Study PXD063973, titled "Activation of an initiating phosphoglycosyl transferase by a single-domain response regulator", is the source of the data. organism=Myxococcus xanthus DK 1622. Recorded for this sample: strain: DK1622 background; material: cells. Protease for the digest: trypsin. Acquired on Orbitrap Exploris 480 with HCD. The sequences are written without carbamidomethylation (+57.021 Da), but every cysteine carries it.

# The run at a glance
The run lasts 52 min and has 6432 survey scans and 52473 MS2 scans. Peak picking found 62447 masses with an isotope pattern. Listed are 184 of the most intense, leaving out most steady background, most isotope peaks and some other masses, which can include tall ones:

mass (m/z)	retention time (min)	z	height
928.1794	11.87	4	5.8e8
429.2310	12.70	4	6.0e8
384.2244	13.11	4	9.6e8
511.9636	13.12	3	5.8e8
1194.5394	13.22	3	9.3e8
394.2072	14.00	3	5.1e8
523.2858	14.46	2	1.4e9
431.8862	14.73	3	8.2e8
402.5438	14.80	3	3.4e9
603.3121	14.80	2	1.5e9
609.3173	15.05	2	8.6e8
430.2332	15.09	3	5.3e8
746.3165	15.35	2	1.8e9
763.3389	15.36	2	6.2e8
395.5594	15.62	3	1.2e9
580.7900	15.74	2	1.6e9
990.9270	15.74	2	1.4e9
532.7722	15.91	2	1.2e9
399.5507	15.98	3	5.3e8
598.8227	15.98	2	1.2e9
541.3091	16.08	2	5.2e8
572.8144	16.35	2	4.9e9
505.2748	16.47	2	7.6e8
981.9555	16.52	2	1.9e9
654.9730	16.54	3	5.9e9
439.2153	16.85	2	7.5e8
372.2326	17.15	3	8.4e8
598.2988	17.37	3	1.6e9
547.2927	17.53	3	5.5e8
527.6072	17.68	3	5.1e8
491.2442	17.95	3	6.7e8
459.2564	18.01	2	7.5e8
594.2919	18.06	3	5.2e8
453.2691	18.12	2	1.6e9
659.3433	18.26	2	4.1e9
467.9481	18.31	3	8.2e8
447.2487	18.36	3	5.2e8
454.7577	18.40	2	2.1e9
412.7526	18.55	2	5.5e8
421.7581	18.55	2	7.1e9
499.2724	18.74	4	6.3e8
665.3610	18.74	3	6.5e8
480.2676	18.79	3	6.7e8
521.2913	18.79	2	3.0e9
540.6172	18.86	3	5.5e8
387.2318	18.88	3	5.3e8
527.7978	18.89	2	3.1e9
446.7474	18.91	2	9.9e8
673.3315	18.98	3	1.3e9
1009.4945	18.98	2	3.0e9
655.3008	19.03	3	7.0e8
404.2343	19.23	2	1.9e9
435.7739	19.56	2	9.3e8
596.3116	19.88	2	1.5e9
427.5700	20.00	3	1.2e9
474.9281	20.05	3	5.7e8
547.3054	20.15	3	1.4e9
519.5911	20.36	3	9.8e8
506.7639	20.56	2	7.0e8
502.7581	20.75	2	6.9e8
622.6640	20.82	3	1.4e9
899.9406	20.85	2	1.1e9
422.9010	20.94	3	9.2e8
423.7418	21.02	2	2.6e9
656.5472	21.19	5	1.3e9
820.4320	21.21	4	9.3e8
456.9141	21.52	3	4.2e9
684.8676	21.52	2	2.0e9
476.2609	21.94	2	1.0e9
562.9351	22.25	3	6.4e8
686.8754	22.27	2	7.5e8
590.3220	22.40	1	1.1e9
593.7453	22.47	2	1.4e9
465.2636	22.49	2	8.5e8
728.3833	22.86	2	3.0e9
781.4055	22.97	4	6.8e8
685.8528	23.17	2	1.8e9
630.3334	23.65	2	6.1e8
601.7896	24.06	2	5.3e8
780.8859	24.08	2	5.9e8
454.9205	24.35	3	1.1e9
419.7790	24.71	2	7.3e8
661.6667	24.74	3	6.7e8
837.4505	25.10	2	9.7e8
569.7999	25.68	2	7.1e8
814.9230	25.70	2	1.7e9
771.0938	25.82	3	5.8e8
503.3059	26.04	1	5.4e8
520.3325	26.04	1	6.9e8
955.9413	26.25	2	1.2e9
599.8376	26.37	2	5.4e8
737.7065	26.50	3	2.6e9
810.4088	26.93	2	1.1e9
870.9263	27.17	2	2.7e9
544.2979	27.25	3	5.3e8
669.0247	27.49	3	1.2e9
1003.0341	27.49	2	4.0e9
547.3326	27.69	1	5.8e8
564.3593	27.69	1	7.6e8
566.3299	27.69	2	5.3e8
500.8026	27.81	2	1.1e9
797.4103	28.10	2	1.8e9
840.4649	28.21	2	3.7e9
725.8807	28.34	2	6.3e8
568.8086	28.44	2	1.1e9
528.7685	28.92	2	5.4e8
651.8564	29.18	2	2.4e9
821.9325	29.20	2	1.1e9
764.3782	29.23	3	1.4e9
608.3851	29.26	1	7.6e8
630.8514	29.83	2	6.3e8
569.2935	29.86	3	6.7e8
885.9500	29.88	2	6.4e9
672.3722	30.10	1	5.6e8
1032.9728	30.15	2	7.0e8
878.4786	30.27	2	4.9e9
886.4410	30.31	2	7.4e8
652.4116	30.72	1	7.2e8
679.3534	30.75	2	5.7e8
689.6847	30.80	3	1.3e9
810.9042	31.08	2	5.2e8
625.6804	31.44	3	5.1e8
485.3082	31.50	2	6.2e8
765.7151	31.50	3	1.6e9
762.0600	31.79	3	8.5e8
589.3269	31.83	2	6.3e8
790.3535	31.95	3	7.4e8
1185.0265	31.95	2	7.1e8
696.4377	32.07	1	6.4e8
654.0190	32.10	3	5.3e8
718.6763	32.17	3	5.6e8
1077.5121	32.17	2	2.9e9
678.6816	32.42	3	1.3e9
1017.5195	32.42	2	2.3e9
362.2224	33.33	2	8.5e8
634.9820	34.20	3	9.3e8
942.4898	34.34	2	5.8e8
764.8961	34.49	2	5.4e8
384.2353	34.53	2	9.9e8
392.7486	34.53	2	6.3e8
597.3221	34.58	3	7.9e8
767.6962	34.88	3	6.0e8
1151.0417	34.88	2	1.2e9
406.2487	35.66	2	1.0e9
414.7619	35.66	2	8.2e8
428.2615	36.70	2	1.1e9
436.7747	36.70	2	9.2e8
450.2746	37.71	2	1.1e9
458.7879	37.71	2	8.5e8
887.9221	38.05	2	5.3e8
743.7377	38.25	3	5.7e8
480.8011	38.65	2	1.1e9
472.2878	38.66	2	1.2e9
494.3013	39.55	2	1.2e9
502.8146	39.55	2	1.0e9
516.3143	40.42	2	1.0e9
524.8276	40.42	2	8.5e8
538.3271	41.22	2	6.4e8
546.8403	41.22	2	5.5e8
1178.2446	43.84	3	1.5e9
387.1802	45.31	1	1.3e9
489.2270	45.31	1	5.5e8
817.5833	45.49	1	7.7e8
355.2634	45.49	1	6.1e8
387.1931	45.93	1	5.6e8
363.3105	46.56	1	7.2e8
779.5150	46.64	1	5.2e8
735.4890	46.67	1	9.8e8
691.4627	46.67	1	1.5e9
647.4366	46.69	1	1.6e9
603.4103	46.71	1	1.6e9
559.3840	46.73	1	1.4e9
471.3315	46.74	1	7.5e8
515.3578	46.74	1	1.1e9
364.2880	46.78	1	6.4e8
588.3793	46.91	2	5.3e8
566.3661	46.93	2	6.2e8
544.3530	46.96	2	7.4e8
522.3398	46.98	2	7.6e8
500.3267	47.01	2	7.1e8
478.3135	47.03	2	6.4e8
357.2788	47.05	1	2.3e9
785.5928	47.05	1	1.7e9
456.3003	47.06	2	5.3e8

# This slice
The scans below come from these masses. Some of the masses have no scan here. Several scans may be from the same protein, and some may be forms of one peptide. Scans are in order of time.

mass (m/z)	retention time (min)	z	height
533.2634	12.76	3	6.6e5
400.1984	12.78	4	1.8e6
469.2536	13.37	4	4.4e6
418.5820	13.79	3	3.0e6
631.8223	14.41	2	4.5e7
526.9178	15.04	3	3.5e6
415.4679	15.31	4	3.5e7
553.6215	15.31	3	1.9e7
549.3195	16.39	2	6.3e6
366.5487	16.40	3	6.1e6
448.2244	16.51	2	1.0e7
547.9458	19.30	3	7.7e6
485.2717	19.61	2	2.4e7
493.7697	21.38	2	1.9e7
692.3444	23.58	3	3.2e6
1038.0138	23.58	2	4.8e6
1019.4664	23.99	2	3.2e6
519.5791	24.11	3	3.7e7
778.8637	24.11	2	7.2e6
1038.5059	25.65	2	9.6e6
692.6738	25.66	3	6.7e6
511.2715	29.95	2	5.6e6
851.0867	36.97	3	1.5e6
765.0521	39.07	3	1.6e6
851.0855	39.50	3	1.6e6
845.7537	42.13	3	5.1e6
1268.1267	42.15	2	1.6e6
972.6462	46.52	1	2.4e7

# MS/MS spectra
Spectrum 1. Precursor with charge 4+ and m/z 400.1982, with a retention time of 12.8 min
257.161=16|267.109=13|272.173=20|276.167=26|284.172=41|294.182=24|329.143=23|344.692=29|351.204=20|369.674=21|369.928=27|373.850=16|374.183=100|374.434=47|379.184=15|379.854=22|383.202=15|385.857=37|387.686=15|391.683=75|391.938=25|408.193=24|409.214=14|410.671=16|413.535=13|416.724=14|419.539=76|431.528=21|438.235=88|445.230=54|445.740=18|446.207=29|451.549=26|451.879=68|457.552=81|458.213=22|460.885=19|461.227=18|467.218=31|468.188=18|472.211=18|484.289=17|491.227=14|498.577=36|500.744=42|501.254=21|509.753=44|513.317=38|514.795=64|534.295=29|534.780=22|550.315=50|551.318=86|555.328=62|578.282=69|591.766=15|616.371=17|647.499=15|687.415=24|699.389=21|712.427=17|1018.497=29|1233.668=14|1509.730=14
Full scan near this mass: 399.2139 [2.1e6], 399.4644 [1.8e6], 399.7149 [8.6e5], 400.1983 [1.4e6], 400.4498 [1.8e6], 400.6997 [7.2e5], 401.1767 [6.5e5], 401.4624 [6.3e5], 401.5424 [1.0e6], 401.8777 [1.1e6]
Best hit: NINTHEGGSHLSGFK [secure, 99%]
Source protein: DNA gyrase subunit B (gyrB, Q1DFM8)
Marked peaks: y2 at 294.18, y3 at 351.20, y4 at 438.24, y5 at 551.32, y5++ at 276.17, y6++ at 344.69, y8++ at 416.72, y9++ at 445.23, y10 at 1018.50, y10++ at 509.75, y11++ at 578.28, y11+++ at 385.86, y12+++ at 419.54, y13+++ at 457.55, y5-NH3 at 534.30, y10-H2O++ at 500.74

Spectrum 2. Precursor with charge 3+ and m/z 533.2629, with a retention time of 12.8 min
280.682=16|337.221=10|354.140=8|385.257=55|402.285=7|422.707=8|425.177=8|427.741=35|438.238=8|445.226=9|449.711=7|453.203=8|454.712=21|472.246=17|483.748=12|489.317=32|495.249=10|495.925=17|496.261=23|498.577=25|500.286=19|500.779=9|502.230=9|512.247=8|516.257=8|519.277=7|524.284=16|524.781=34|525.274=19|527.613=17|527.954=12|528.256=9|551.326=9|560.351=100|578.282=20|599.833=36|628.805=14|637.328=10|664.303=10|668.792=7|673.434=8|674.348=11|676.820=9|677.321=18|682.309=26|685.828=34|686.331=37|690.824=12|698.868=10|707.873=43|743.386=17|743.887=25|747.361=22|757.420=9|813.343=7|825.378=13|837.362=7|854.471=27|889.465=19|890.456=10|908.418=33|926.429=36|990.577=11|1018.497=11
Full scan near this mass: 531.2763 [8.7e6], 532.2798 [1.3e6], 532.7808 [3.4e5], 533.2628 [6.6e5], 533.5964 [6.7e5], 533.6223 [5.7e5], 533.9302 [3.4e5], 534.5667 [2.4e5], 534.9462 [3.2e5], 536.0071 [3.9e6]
The same neutral mass as scan 1, at another charge and at about the same time. Shared peaks include scan 1's y4, y5, y9++, y10 and y11++.
Best hit: NINTHEGGSHLSGFK [probable, 90%]
Source protein: DNA gyrase subunit B (gyrB, Q1DFM8)
Marked peaks: y4 at 438.24, y5 at 551.33, y9 at 889.47, y9++ at 445.23, y10 at 1018.50, y11++ at 578.28, y12++ at 628.81, y13++ at 685.83, y14+++ at 495.25, y13-H2O++ at 676.82, y13-NH3++ at 677.32, y13++ 13C at 686.33

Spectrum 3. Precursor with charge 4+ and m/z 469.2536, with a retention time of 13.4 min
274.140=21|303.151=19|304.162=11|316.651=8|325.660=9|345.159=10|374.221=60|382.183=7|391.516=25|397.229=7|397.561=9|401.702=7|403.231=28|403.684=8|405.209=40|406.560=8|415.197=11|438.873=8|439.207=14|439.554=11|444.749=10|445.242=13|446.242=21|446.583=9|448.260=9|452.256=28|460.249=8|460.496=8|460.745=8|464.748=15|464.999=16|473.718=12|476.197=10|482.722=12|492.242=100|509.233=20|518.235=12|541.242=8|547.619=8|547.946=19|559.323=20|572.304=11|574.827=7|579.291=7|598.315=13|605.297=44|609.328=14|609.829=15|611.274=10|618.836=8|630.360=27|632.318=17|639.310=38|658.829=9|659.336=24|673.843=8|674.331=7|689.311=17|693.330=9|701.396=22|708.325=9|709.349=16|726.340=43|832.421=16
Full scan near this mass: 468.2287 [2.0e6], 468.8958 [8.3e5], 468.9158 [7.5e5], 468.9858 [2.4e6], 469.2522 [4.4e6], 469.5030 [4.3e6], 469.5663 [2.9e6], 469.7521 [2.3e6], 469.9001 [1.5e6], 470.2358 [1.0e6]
Best hit: SKQTLHDKPISFSTER [probable, 90%]
Source protein: DNA gyrase subunit B (gyrB, Q1DFM8)
Marked peaks: y2 at 304.16, y3 at 405.21, y4 at 492.24, y5 at 639.31, y6 at 726.34, y11++ at 658.83, y11+++ at 439.55, b4 at 445.24, b10++ at 574.83, y6-H2O at 708.33, b8-H2O++ at 460.75, b11-H2O++ at 609.33, b11-NH3++ at 609.83, p-H2O++++ at 464.75, p-NH3++++ at 465.00
Likely co-fragmented peptide: SHHNVGGLPETMK [z=3] - b4 at 476.20, y5 at 605.30, b7 at 689.31, y8 at 832.42

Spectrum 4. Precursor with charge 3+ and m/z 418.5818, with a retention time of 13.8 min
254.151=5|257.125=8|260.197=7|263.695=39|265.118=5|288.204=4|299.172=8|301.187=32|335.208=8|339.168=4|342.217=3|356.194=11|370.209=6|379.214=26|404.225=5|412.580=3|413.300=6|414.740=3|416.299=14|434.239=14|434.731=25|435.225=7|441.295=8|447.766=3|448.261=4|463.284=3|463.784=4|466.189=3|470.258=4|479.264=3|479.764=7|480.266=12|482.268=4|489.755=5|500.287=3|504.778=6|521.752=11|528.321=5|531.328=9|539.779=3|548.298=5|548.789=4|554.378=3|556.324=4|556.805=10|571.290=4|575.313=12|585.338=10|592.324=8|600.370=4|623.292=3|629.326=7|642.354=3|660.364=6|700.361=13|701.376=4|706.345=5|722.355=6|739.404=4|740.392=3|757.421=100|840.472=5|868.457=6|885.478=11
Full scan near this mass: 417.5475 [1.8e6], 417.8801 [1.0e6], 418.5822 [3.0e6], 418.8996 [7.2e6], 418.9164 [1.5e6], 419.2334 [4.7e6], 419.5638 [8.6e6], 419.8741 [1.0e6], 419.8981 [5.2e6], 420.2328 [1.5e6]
Best hit: RKGVLDGGGLPGK [probable, 90%]
Source protein: DNA gyrase subunit B (gyrB, Q1DFM8)
Marked peaks: y3 at 301.19, y6 at 528.32, y7 at 585.34, y8 at 700.36, b4 at 441.30, b5 at 554.38, b6++ at 335.21, b9 at 840.47, a4 at 413.30, p-H2O+++ at 412.58
Likely co-fragmented peptide: AANLQPEDLRK [z=3] - b3 at 257.13, b4 at 370.21, y3 at 416.30, y4 at 531.33, y6 at 757.42, y7 at 885.48

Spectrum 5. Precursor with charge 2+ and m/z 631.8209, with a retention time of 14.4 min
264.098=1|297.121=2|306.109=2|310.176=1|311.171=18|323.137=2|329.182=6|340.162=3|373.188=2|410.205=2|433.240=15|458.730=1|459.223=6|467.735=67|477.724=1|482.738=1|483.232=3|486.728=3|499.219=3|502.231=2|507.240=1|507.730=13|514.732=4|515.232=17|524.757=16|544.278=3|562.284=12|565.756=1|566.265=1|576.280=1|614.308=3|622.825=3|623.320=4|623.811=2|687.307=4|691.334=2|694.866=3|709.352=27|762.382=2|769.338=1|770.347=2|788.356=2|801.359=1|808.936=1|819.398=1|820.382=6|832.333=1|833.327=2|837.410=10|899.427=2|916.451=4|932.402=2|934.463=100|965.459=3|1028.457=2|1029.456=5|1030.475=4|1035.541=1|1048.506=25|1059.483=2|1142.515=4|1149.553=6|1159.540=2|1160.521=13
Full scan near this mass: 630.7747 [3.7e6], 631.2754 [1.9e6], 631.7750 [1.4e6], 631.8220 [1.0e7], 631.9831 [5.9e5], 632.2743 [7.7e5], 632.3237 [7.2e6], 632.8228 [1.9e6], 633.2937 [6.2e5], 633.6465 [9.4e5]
Best hit: LTNPQFEGQTK [secure, 99%]
Source protein: DNA gyrase subunit B (gyrB, Q1DFM8)
Marked peaks: y4 at 433.24, y5 at 562.28, y6 at 709.35, y7 at 837.41, y8 at 934.46, y8++ at 467.74, y9 at 1048.51, y9++ at 524.76, y10 at 1149.55, b3 at 329.18, y5-H2O at 544.28, y6-H2O at 691.33, y7-H2O at 819.40, y7-NH3 at 820.38, y7-H2O++ at 410.21, y8-H2O at 916.45, y8-H2O++ at 458.73, y8-NH3++ at 459.22, b3-H2O at 311.17, int(NPQ) at 340.16, int(PQF) at 373.19, int(PQFE) at 502.23, int(PQFEGQ) at 687.31

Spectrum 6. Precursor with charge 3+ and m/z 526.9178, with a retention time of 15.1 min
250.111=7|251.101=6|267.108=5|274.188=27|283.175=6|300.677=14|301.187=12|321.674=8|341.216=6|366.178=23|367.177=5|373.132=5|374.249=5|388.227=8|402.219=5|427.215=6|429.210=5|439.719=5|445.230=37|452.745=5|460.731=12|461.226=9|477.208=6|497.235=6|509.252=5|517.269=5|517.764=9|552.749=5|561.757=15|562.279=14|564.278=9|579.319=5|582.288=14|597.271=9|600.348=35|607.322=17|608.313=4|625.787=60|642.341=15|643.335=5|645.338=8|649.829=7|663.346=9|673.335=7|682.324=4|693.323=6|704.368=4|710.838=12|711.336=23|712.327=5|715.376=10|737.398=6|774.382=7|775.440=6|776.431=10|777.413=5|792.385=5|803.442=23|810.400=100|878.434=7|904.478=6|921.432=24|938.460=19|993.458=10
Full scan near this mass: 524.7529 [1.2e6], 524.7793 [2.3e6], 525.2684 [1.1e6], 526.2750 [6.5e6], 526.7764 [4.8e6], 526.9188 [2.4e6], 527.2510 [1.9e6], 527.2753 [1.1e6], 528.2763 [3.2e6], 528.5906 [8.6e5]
Best hit: GTGIGAEDYDPEKAR [secure, 99%]
Source protein: DNA gyrase subunit B (gyrB, Q1DFM8)
Marked peaks: y3 at 374.25, y5 at 600.35, y5++ at 300.68, y6 at 715.38, y7 at 878.43, y7++ at 439.72, y8 at 993.46, y8++ at 497.24, y9++ at 561.76, y10++ at 597.27, y11++ at 625.79, y12++ at 682.32, y13++ at 710.84, y9-H2O++ at 552.75, y12-H2O++ at 673.34, int(GAED) at 373.13

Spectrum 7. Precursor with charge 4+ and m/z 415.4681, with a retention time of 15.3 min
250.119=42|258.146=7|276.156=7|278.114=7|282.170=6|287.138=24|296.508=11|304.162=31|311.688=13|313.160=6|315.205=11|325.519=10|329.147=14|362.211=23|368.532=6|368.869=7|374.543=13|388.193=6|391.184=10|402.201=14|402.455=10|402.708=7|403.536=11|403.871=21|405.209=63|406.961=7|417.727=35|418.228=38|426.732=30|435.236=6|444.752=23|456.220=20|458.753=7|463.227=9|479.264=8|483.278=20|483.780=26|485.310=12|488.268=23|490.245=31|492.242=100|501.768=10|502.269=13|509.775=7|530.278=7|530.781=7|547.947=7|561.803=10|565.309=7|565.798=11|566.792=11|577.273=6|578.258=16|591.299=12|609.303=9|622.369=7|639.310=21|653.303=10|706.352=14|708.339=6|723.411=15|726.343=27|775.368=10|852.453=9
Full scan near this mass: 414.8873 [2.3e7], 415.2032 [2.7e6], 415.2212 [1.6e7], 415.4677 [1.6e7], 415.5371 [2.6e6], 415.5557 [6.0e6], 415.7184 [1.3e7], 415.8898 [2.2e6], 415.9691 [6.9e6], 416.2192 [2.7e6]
Relative to scan 3, the neutral mass is about 215.14 Da lighter. Recurring here: scan 3's y2, y3, y4, y5 and y6.
Best hit: QTLHDKPISFSTER [probable, 90%]
Source protein: DNA gyrase subunit B (gyrB, Q1DFM8)
Marked peaks: y2 at 304.16, y3 at 405.21, y4 at 492.24, y5 at 639.31, y6 at 726.34, y2-NH3 at 287.14, y6-H2O at 708.34, b4-NH3 at 463.23, b5-H2O at 577.27, b5-NH3 at 578.26, b6-NH3 at 706.35, b8-NH3++ at 458.75, b9-H2O++ at 501.77, b9-NH3++ at 502.27, a3 at 315.21
Likely co-fragmented peptide: NYIETHGIAPK [z=3] - b2 at 278.11, y5 at 485.31, y6 at 622.37, y7 at 723.41, y8 at 852.45

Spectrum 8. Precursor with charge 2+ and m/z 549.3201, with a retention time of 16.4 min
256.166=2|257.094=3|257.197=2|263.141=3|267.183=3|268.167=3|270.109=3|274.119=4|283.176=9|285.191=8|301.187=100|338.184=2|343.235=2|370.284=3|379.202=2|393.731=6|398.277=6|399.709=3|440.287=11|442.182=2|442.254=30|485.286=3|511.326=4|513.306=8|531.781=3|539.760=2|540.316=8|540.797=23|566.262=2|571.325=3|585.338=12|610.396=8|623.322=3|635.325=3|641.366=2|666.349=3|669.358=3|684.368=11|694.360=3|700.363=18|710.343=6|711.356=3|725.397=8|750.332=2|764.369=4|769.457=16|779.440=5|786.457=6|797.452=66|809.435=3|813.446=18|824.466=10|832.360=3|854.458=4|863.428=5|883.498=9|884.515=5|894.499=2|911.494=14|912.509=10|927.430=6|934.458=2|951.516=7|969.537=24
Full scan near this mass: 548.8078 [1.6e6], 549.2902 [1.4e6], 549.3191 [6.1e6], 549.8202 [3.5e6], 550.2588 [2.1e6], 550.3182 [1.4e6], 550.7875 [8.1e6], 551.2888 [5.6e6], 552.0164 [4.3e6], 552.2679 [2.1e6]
Against scan 4, the neutral mass is about 156.10 Da lighter. Recurring here: scan 4's y3, y7 and y8. Moved by the same mass: that scan's b4 to 285.19 (b3 here), b5 to 398.28 (b4 here), b9 to 684.37 (b8 here).
Best hit: KGVLDGGGLPGK [secure, 99%]
Source protein: DNA gyrase subunit B (gyrB, Q1DFM8)
Marked peaks: y3 at 301.19, y7 at 585.34, y8 at 700.36, y9 at 813.45, y10 at 912.51, y11 at 969.54, b3 at 285.19, b4 at 398.28, b5 at 513.31, b8 at 684.37, b9 at 797.45, b10 at 894.50, y3-H2O at 283.18, b3-H2O at 267.18, b3-NH3 at 268.17, b9-H2O at 779.44, a3 at 257.20, a4 at 370.28, a9 at 769.46, p-H2O++ at 540.32

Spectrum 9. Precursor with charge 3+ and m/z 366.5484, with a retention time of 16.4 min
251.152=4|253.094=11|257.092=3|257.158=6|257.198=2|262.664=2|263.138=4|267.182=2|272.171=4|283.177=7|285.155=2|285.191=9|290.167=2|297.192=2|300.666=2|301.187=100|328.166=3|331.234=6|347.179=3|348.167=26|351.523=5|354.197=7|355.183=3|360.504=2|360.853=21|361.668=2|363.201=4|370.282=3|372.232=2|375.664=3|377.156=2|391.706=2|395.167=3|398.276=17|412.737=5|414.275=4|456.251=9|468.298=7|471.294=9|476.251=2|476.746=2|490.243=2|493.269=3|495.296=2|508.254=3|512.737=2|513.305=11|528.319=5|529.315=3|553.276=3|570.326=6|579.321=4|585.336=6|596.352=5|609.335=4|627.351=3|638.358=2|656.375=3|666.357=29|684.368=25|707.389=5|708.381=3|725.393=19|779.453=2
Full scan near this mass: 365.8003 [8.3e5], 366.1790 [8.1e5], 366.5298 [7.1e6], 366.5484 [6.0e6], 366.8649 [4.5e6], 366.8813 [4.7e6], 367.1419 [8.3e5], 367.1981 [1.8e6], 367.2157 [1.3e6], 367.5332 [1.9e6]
The same neutral mass as scan 8, at another charge and at about the same time. Shared peaks include that scan's b3, b4, b5, b8, y3 and y7.
Best hit: KGVLDGGGLPGK [secure, 99%]
Source protein: DNA gyrase subunit B (gyrB, Q1DFM8)
Marked peaks: y3 at 301.19, y4 at 414.28, y5 at 471.29, y6 at 528.32, y7 at 585.34, b3 at 285.19, b4 at 398.28, b5 at 513.31, b5++ at 257.16, b6 at 570.33, b7 at 627.35, b8 at 684.37, y3-H2O at 283.18, b3-H2O at 267.18, b5-H2O at 495.30, b7-H2O at 609.34, b8-H2O at 666.36, b9-H2O at 779.45, a3 at 257.20, a4 at 370.28, a8 at 656.38, int(GGGL) at 285.16

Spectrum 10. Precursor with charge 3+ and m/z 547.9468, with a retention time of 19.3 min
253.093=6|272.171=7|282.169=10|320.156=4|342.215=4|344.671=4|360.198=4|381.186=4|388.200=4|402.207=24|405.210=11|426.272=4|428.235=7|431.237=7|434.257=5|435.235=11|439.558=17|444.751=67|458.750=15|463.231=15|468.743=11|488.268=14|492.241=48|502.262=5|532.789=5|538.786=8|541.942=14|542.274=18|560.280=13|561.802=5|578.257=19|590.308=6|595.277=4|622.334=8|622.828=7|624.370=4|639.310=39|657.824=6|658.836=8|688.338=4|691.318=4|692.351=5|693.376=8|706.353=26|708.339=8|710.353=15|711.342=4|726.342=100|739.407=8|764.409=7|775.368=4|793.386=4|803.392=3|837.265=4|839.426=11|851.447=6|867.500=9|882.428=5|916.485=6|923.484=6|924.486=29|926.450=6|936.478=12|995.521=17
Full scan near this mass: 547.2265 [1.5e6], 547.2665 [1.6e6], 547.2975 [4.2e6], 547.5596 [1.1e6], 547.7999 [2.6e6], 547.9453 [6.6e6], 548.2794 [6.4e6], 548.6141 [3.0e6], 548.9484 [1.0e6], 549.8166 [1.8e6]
Against scan 7, this peptide measures about 17.02 Da lighter. The peaks in common include scan 7's y3, y4, y5 and y6.
Best hit: (pyro)-QTLHDKPISFSTER [secure, 99%]
Source protein: DNA gyrase subunit B (gyrB, Q1DFM8)
Marked peaks: y3 at 405.21, y4 at 492.24, y5 at 639.31, y5++ at 320.16, y6 at 726.34, y7 at 839.43, y8 at 936.48, y8++ at 468.74, y9++ at 532.79, y10++ at 590.31, y11++ at 658.84, y11+++ at 439.56, b4 at 463.23, b5 at 578.26, b6 at 706.35, b7++ at 402.21, b8 at 916.49, b8++ at 458.75, b9++ at 502.26, y6-H2O at 708.34, b6-H2O at 688.34, b6-H2O++ at 344.67, a4 at 435.24, p-H2O+++ at 541.94, p-NH3+++ at 542.27, int(HD) at 253.09, int(HDK) at 381.19, int(KPIS) at 426.27

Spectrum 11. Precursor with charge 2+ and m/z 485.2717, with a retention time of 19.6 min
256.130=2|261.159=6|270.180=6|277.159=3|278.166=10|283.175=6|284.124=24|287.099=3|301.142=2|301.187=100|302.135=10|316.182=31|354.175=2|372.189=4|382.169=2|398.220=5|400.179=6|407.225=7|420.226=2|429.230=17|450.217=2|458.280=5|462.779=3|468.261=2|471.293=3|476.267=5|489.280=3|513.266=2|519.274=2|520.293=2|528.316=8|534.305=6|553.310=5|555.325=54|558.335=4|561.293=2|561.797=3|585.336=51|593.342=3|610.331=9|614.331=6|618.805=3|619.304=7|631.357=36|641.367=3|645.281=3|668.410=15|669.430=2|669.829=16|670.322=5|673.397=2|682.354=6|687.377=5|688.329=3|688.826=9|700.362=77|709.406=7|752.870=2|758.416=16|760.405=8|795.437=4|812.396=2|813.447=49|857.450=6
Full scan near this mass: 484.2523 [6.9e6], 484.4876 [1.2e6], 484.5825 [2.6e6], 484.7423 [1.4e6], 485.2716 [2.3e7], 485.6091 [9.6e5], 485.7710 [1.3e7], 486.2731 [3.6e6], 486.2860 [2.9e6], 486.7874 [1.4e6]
Relative to scan 9, the neutral mass is about 128.09 Da lighter. Shared peaks include that scan's y3, y5, y6 and y7. Shifted by that mass: scan 9's b4 to 270.18 (b3 here).
Best hit: GVLDGGGLPGK [secure, 99%]
Source protein: DNA gyrase subunit B (gyrB, Q1DFM8)
Marked peaks: y3 at 301.19, y5 at 471.29, y6 at 528.32, y7 at 585.34, y8 at 700.36, y9 at 813.45, y9++ at 407.23, b3 at 270.18, y3-H2O at 283.18, y8-H2O at 682.35, y9-H2O at 795.44, y9-H2O++ at 398.22, p-H2O++ at 476.27, int(DGGG) at 287.10

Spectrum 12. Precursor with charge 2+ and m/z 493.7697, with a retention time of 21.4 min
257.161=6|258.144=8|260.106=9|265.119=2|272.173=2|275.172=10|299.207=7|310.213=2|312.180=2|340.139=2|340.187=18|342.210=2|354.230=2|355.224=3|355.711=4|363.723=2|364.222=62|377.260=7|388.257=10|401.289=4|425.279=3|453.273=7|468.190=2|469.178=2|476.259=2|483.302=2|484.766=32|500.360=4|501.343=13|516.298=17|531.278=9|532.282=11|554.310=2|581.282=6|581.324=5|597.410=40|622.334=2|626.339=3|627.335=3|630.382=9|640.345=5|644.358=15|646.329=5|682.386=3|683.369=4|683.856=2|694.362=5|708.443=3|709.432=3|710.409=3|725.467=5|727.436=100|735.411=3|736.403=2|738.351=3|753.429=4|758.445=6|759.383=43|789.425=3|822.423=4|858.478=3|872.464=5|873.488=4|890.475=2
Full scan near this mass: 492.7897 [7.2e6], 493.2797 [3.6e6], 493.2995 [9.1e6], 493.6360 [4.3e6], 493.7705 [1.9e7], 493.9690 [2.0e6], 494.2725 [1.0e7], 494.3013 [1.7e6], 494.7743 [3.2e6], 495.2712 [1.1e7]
Best hit: QMPELLQK [secure, 99%]
Source protein: DNA gyrase subunit B (gyrB, Q1DFM8)
Marked peaks: y2 at 275.17, y3 at 388.26, y4 at 501.34, y5 at 630.38, y6 at 727.44, y6++ at 364.22, y7 at 858.48, b2 at 260.11, y2-H2O at 257.16, y2-NH3 at 258.14, y6-H2O at 709.43, y6-NH3 at 710.41, y6-NH3++ at 355.71, b4-H2O at 468.19, b4-NH3 at 469.18, b5-H2O at 581.28, b6-H2O at 694.36, b7-H2O at 822.42, p-H2O++ at 484.77, int(PEL) at 340.19, int(PELL) at 453.27
Likely co-fragmented peptide: AQKPQSLQPVLLR [z=3] - y3 at 401.29, y4 at 500.36, y5 at 597.41, b6 at 640.35, y6 at 725.47, b7 at 753.43

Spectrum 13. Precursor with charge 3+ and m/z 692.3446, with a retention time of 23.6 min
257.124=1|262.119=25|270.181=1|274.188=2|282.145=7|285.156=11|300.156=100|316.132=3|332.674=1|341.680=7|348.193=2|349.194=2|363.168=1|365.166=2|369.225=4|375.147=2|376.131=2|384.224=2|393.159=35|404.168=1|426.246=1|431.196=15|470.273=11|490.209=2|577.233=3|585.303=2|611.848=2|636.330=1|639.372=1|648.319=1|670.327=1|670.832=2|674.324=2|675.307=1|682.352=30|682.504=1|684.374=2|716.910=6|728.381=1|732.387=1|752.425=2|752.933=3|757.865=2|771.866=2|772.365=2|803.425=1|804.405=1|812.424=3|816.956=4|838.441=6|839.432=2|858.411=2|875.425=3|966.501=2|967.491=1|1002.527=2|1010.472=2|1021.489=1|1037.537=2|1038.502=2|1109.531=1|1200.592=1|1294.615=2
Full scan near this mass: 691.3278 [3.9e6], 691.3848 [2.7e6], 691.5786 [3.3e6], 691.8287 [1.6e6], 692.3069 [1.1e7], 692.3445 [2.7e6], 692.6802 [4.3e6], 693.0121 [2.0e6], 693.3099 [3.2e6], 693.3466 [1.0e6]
Best hit: NGIVYEQAYAQGVPDTPPR [secure, 99%]
Source protein: DNA gyrase subunit B (gyrB, Q1DFM8)
Marked peaks: y3 at 369.23, y4 at 470.27, y5 at 585.30, y6 at 682.35, y6++ at 341.68, y8 at 838.44, y9 at 966.50, y10 at 1037.54, y11 at 1200.59, y12++ at 636.33, b3 at 285.16, b4 at 384.22, b8 at 875.43, b9 at 1038.50, b10 at 1109.53, b12 at 1294.62, y6-H2O++ at 332.67, b8-NH3 at 858.41, int(AQG) at 257.12, int(GIV) at 270.18, int(QAY) at 363.17

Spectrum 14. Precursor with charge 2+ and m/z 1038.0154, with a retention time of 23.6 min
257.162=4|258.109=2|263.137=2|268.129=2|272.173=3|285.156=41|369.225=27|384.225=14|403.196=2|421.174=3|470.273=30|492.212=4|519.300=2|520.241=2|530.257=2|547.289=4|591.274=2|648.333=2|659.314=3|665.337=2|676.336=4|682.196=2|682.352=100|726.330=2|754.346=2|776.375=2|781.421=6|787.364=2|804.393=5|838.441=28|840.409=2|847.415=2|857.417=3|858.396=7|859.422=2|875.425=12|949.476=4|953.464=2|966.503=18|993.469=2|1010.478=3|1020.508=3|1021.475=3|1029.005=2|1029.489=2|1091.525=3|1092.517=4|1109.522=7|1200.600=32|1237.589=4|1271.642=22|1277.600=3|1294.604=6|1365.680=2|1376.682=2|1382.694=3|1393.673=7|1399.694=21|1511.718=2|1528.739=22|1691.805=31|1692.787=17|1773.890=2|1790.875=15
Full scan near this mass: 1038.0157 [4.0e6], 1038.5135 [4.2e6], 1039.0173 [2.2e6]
Same neutral mass as scan 13, in a different charge state and at about the same time. Shared peaks include scan 13's b10, b12, y3, y4, y6, y8, y9 and y11.
Best hit: NGIVYEQAYAQGVPDTPPR [secure, 99%]
Source protein: DNA gyrase subunit B (gyrB, Q1DFM8)
Marked peaks: y2 at 272.17, y3 at 369.23, y4 at 470.27, y6 at 682.35, y7 at 781.42, y8 at 838.44, y9 at 966.50, y11 at 1200.60, y12 at 1271.64, y13 at 1399.69, y14 at 1528.74, y15 at 1691.81, y16 at 1790.88, b3 at 285.16, b4 at 384.23, b5 at 547.29, b6 at 676.34, b7 at 804.39, b8 at 875.43, b10 at 1109.52, b11 at 1237.59, b12 at 1294.60, b13 at 1393.67, y9-NH3 at 949.48, y10-NH3 at 1020.51, y14-NH3 at 1511.72, b3-NH3 at 268.13, b5-NH3 at 530.26, b7-NH3 at 787.36, b8-H2O at 857.42, b8-NH3 at 858.40, b9-NH3 at 1021.48, b10-H2O at 1091.53, a3 at 257.16, a6 at 648.33, a13 at 1365.68, p-H2O++ at 1029.01, p-NH3++ at 1029.49, int(EQ) at 258.11, int(VY) at 263.14, int(YEQ) at 421.17, int(YEQA) at 492.21, int(VYEQ) at 520.24

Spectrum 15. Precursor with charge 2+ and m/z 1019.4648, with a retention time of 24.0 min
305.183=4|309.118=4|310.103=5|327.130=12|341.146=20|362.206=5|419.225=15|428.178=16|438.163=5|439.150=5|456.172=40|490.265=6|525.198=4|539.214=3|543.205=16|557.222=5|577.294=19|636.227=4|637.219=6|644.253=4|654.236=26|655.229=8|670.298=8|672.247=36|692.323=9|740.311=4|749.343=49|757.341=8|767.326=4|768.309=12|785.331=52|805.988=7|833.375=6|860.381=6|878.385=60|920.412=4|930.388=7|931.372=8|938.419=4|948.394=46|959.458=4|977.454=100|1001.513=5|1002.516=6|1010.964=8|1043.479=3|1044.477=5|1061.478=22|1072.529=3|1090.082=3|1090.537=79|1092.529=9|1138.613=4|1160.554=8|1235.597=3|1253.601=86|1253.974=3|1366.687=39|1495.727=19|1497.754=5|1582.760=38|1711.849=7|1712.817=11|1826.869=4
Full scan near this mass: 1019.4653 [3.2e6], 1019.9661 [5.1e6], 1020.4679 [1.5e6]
Best hit: DPNESELYIVEGDSAGGSAK [secure, 99%]
Source protein: DNA gyrase subunit B (gyrB, Q1DFM8)
Marked peaks: y3 at 305.18, y4 at 362.21, y5 at 419.23, y6 at 490.27, y7 at 577.29, y8 at 692.32, y9 at 749.34, y10 at 878.39, y11 at 977.45, y12 at 1090.54, y13 at 1253.60, y14 at 1366.69, y15 at 1495.73, y16 at 1582.76, b3 at 327.13, b4 at 456.17, b5 at 543.21, b6 at 672.25, b7 at 785.33, b8 at 948.39, b9 at 1061.48, b10 at 1160.55, y10-H2O at 860.38, y12-H2O at 1072.53, y13-H2O at 1235.60, b3-H2O at 309.12, b3-NH3 at 310.10, b4-H2O at 438.16, b4-NH3 at 439.15, b5-H2O at 525.20, b6-H2O at 654.24, b7-H2O at 767.33, b7-NH3 at 768.31, b8-H2O at 930.39, b8-NH3 at 931.37, a4 at 428.18, a6 at 644.25, a7 at 757.34, int(PNE) at 341.15, int(PNESE) at 557.22

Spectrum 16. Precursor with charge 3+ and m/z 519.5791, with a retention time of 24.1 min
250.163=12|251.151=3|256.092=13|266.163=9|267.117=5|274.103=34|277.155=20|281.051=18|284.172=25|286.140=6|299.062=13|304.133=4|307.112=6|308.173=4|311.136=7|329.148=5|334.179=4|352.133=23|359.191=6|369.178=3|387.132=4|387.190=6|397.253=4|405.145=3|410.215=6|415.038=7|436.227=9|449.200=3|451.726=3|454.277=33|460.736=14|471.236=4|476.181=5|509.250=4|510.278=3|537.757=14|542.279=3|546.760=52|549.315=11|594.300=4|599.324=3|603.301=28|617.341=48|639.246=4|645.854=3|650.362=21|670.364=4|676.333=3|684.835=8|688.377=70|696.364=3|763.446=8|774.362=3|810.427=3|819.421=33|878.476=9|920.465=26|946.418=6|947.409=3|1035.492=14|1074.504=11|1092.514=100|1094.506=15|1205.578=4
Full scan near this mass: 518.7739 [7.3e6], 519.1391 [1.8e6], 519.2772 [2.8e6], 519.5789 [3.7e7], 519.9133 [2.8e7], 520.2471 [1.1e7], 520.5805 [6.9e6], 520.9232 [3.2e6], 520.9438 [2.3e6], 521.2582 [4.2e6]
Best hit: GMYIGDTMAYGLHK [secure, 99%]
Source protein: DNA gyrase subunit B (gyrB, Q1DFM8)
Marked peaks: y2 at 284.17, y3 at 397.25, y4 at 454.28, y5 at 617.34, y6 at 688.38, y7 at 819.42, y7++ at 410.22, y8 at 920.47, y8++ at 460.74, y9 at 1035.49, y10 at 1092.51, y10++ at 546.76, y11++ at 603.30, y12++ at 684.84, b3 at 352.13, y2-H2O at 266.16, y8-H2O++ at 451.73, y10-H2O at 1074.50, y10-H2O++ at 537.76, y11-H2O++ at 594.30, int(LH) at 251.15, int(GDT-H2O) at 256.09, int(GDT) at 274.10, int(YI) at 277.16, int(IGD) at 286.14, int(TMA) at 304.13, int(GLH) at 308.17, int(IGDT) at 387.19, int(GDTM) at 405.15, int(YIGD) at 449.20, int(YGLH) at 471.24

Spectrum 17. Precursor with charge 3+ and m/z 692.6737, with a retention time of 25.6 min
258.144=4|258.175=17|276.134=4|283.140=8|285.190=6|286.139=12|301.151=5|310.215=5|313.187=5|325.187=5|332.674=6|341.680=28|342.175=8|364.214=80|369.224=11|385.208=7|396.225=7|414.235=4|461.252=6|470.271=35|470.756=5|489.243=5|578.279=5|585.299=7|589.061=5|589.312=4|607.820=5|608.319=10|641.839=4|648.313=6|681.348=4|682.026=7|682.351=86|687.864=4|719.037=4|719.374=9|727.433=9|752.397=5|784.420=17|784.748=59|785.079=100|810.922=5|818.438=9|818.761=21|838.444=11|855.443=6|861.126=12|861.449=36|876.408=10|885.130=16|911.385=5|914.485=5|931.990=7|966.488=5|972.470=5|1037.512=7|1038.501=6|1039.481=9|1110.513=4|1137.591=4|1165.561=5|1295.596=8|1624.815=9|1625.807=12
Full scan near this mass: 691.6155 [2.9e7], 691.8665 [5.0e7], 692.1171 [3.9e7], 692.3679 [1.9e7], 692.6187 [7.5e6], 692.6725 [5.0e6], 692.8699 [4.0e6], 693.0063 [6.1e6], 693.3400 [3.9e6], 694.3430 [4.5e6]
Against scan 14, the neutral mass is about 0.98 Da heavier. The peaks in common include scan 14's y3, y4, y6 and y8. Shifted by that mass: scan 14's b3 to 286.14, b4 to 385.21, b8 to 876.41, b10 to 1110.51, b12 to 1295.60.
Best hit: N(deam)GIVYEQAYAQGVPDTPPR [secure, 98%]
Source protein: DNA gyrase subunit B (gyrB, Q1DFM8)
Marked peaks: y3 at 369.22, y4 at 470.27, y5 at 585.30, y6 at 682.35, y6++ at 341.68, y8 at 838.44, b3 at 286.14, b4 at 385.21, b8 at 876.41, b9 at 1039.48, b10 at 1110.51, b12 at 1295.60, y6-H2O++ at 332.67, y18-NH3++ at 972.47, a3 at 258.14, p++ at 1038.50

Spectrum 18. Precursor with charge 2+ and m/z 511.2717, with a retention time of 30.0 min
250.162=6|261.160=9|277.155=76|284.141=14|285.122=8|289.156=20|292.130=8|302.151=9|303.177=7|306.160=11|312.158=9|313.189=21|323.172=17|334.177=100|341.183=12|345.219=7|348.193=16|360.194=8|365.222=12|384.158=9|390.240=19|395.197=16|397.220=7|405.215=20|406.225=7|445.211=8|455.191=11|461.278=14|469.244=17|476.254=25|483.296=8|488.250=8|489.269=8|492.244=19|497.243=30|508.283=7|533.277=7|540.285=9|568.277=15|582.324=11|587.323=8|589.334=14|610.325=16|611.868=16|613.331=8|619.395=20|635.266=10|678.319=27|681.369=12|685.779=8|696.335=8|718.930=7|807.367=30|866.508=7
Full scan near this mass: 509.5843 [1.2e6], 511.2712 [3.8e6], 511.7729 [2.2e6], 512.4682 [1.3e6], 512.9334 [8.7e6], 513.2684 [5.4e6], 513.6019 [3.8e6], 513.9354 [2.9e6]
Best hit: GYLYIAQPP [probable, 95%]
Source protein: DNA gyrase subunit B (gyrB, Q1DFM8)
Marked peaks: y3 at 341.18, b3 at 334.18, b4 at 497.24, b5 at 610.33, b6 at 681.37, y3-H2O at 323.17, y4-NH3 at 395.20, y5-NH3 at 508.28, a4 at 469.24, int(IAQ) at 313.19, int(YIA) at 348.19, int(LYI) at 390.24, int(LYIA) at 461.28, int(YIAQ) at 476.25

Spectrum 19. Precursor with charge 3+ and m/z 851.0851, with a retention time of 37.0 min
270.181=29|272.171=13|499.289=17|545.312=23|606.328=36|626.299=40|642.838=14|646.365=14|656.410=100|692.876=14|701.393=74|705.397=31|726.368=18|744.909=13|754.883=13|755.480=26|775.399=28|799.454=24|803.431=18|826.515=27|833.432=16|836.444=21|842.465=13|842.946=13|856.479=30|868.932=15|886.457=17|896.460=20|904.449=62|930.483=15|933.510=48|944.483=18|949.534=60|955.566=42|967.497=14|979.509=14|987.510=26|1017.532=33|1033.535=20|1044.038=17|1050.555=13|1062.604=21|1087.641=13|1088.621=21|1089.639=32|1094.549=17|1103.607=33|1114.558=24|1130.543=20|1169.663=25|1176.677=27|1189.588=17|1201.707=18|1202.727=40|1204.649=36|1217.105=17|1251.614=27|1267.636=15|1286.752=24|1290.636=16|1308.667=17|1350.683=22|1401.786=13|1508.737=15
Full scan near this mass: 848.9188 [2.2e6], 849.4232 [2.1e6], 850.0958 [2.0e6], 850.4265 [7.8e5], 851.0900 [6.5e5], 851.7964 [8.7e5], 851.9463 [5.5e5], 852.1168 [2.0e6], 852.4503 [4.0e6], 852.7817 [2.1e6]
Best hit: GLVEQM(ox)VNDQLGSFLEETPMVAK [probable, 90%]
Source protein: DNA gyrase subunit B (gyrB, Q1DFM8)
Marked peaks: y5 at 545.31, y6 at 646.37, y7 at 775.40, y8 at 904.45, y9 at 1017.53, y11 at 1251.61, y12 at 1308.67, b3 at 270.18, y12-H2O at 1290.64

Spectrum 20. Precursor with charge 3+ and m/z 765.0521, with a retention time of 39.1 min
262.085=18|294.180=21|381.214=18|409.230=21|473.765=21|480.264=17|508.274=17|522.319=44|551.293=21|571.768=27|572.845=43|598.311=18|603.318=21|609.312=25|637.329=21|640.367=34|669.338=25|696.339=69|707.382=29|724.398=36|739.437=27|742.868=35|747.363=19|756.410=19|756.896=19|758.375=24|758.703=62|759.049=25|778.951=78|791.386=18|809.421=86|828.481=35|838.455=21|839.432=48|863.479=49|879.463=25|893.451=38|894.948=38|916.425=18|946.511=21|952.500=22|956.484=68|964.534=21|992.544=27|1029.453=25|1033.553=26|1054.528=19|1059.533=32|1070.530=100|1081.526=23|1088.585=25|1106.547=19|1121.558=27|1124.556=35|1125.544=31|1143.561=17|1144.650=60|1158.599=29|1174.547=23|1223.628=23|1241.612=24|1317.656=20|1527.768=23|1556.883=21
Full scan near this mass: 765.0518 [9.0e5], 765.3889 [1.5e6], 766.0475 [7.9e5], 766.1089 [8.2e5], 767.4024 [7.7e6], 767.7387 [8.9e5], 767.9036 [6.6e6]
Best hit: VSGGLHGVGVTCVNFLSEWFK [secure, 99%]
Source protein: DNA gyrase subunit B (gyrB, Q1DFM8)
Marked peaks: y2 at 294.18, y3 at 480.26, y4 at 609.31, y5 at 696.34, y6 at 809.42, y7 at 956.48, y8 at 1070.53, b6 at 551.29, b8 at 707.38, b10 at 863.48, b11 at 964.53, b12 at 1124.56, b13 at 1223.63, b14++ at 669.34, b15++ at 742.87, b11-H2O at 946.51, b11-H2O++ at 473.77, b12-H2O at 1106.55, b13-H2O++ at 603.32, p-H2O+++ at 759.05
Likely co-fragmented peptide: SPTLAAVVPLSDPGLELLPIHR [z=3] - y4 at 522.32, b7 at 640.37, b8 at 739.44, y14 at 1556.88

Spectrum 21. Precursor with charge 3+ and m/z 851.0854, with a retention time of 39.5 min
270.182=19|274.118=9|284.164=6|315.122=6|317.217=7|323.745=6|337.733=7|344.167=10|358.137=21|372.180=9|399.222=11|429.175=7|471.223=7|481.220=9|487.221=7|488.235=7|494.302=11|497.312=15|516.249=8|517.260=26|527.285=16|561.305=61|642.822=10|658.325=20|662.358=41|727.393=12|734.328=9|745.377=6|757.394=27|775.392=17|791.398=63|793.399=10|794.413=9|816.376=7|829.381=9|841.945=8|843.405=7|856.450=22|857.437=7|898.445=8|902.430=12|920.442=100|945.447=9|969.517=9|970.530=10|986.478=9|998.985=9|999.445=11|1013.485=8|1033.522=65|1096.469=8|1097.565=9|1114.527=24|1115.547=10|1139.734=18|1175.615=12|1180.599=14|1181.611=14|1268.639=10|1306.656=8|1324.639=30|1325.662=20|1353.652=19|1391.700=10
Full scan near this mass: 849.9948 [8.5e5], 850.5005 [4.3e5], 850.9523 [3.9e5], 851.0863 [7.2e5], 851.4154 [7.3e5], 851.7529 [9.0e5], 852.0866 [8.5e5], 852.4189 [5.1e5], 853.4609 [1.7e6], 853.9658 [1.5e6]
Best hit: GLVEQMVNDQLGSFLEETPM(ox)VAK [secure, 99%]
Source protein: DNA gyrase subunit B (gyrB, Q1DFM8)
Marked peaks: y3 at 317.22, y5 at 561.31, y6 at 662.36, y7 at 791.40, y8 at 920.44, y9 at 1033.52, y9++ at 517.26, y10 at 1180.60, y12 at 1324.64, b3 at 270.18, b4 at 399.22, b5 at 527.29, b6 at 658.33, b7 at 757.39, b9 at 986.48, b10 at 1114.53, y5-CH4SO at 497.31, y8-H2O at 902.43, y12-H2O at 1306.66, b13-H2O at 1353.65, int(PM(ox)V) at 344.17, int(NDQ) at 358.14, int(LEE) at 372.18, int(NDQL) at 471.22, y10 13C at 1181.61

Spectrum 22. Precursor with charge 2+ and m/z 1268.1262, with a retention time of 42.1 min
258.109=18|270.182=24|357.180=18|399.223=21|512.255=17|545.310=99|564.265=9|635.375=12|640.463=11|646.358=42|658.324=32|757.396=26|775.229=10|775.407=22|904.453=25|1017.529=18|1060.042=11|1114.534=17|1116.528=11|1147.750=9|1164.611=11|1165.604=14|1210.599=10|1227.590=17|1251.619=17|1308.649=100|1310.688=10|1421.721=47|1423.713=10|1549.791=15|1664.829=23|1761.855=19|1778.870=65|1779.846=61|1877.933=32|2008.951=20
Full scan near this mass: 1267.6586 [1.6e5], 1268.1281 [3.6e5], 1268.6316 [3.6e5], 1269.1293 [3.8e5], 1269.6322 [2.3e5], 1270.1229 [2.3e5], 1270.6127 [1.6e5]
Relative to scan 19, the neutral mass is about 16.00 Da lighter. The peaks in common include that scan's b3, y5, y6, y7, y8, y9, y11 and y12.
Best hit: GLVEQMVNDQLGSFLEETPMVAK [secure, 99%]
Source protein: DNA gyrase subunit B (gyrB, Q1DFM8)
Marked peaks: y5 at 545.31, y6 at 646.36, y7 at 775.41, y8 at 904.45, y9 at 1017.53, y10 at 1164.61, y11 at 1251.62, y12 at 1308.65, y13 at 1421.72, y14 at 1549.79, y15 at 1664.83, y16 at 1778.87, y17 at 1877.93, y18 at 2008.95, b3 at 270.18, b4 at 399.22, b6 at 658.32, b7 at 757.40, b10 at 1114.53, b11 at 1227.59, y16-NH3 at 1761.86, b11-NH3 at 1210.60, int(EQ) at 258.11, int(VEQ) at 357.18, y10 13C at 1165.60

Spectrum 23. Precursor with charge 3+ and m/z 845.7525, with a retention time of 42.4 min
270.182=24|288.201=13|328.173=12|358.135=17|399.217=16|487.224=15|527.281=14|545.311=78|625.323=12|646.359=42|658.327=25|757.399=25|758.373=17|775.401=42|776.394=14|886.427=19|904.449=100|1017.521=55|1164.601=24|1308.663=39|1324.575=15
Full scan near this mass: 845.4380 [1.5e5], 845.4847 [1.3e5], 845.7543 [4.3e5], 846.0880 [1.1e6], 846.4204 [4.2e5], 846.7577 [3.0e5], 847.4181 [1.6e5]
Same neutral mass as scan 22, at another charge and at about the same time. Shared peaks include that scan's b7, y5, y6, y7, y8, y9, y10 and y12.
Best hit: GLVEQMVNDQLGSFLEETPMVAK [secure, 99%]
Source protein: DNA gyrase subunit B (gyrB, Q1DFM8)
Marked peaks: y5 at 545.31, y6 at 646.36, y7 at 775.40, y8 at 904.45, y9 at 1017.52, y10 at 1164.60, y12 at 1308.66, b3 at 270.18, b4 at 399.22, b5 at 527.28, b6 at 658.33, b7 at 757.40, y7-NH3 at 758.37, y8-H2O at 886.43, int(NDQ) at 358.14

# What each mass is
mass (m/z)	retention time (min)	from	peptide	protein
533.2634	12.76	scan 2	NINTHEGGSHLSGFK	gyrB
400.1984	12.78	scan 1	NINTHEGGSHLSGFK	gyrB
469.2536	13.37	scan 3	SKQTLHDKPISFSTER	gyrB
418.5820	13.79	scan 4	RKGVLDGGGLPGK	gyrB
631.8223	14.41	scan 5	LTNPQFEGQTK	gyrB
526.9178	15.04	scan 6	GTGIGAEDYDPEKAR	gyrB
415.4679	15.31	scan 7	QTLHDKPISFSTER	gyrB
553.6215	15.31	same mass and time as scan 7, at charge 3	QTLHDKPISFSTER	gyrB
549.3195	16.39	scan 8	KGVLDGGGLPGK	gyrB
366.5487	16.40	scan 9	KGVLDGGGLPGK	gyrB
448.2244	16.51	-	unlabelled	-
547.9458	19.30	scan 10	(pyro)-QTLHDKPISFSTER	gyrB
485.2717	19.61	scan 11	GVLDGGGLPGK	gyrB
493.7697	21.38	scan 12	QMPELLQK	gyrB
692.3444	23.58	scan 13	NGIVYEQAYAQGVPDTPPR	gyrB
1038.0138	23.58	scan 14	NGIVYEQAYAQGVPDTPPR	gyrB
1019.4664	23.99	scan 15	DPNESELYIVEGDSAGGSAK	gyrB
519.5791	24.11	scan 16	GMYIGDTMAYGLHK	gyrB
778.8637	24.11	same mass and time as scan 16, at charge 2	GMYIGDTMAYGLHK	gyrB
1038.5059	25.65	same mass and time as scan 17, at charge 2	N(deam)GIVYEQAYAQGVPDTPPR	gyrB
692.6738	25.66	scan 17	N(deam)GIVYEQAYAQGVPDTPPR	gyrB
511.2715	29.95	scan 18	GYLYIAQPP	gyrB
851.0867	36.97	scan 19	GLVEQM(ox)VNDQLGSFLEETPMVAK	gyrB
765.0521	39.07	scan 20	VSGGLHGVGVTCVNFLSEWFK	gyrB
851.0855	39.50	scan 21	GLVEQMVNDQLGSFLEETPM(ox)VAK	gyrB
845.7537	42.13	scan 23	GLVEQMVNDQLGSFLEETPMVAK	gyrB
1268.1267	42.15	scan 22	GLVEQMVNDQLGSFLEETPMVAK	gyrB
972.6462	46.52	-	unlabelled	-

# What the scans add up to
- Scans 1, 2, 3, 4, 5, 6, 7, 8, 9, 10, 11, 12, 13, 14, 15, 16, 17, 18, 19, 20, 21, 22 and 23: 15 peptides of DNA gyrase subunit B (gyrB, Q1DFM8). These scans cover residues 37-50, 124-144, 150-168, 244-259, 284-298, 339-349, 359-381, 406-418, 426-445, 487-501 and 529-545 of its 815 residues.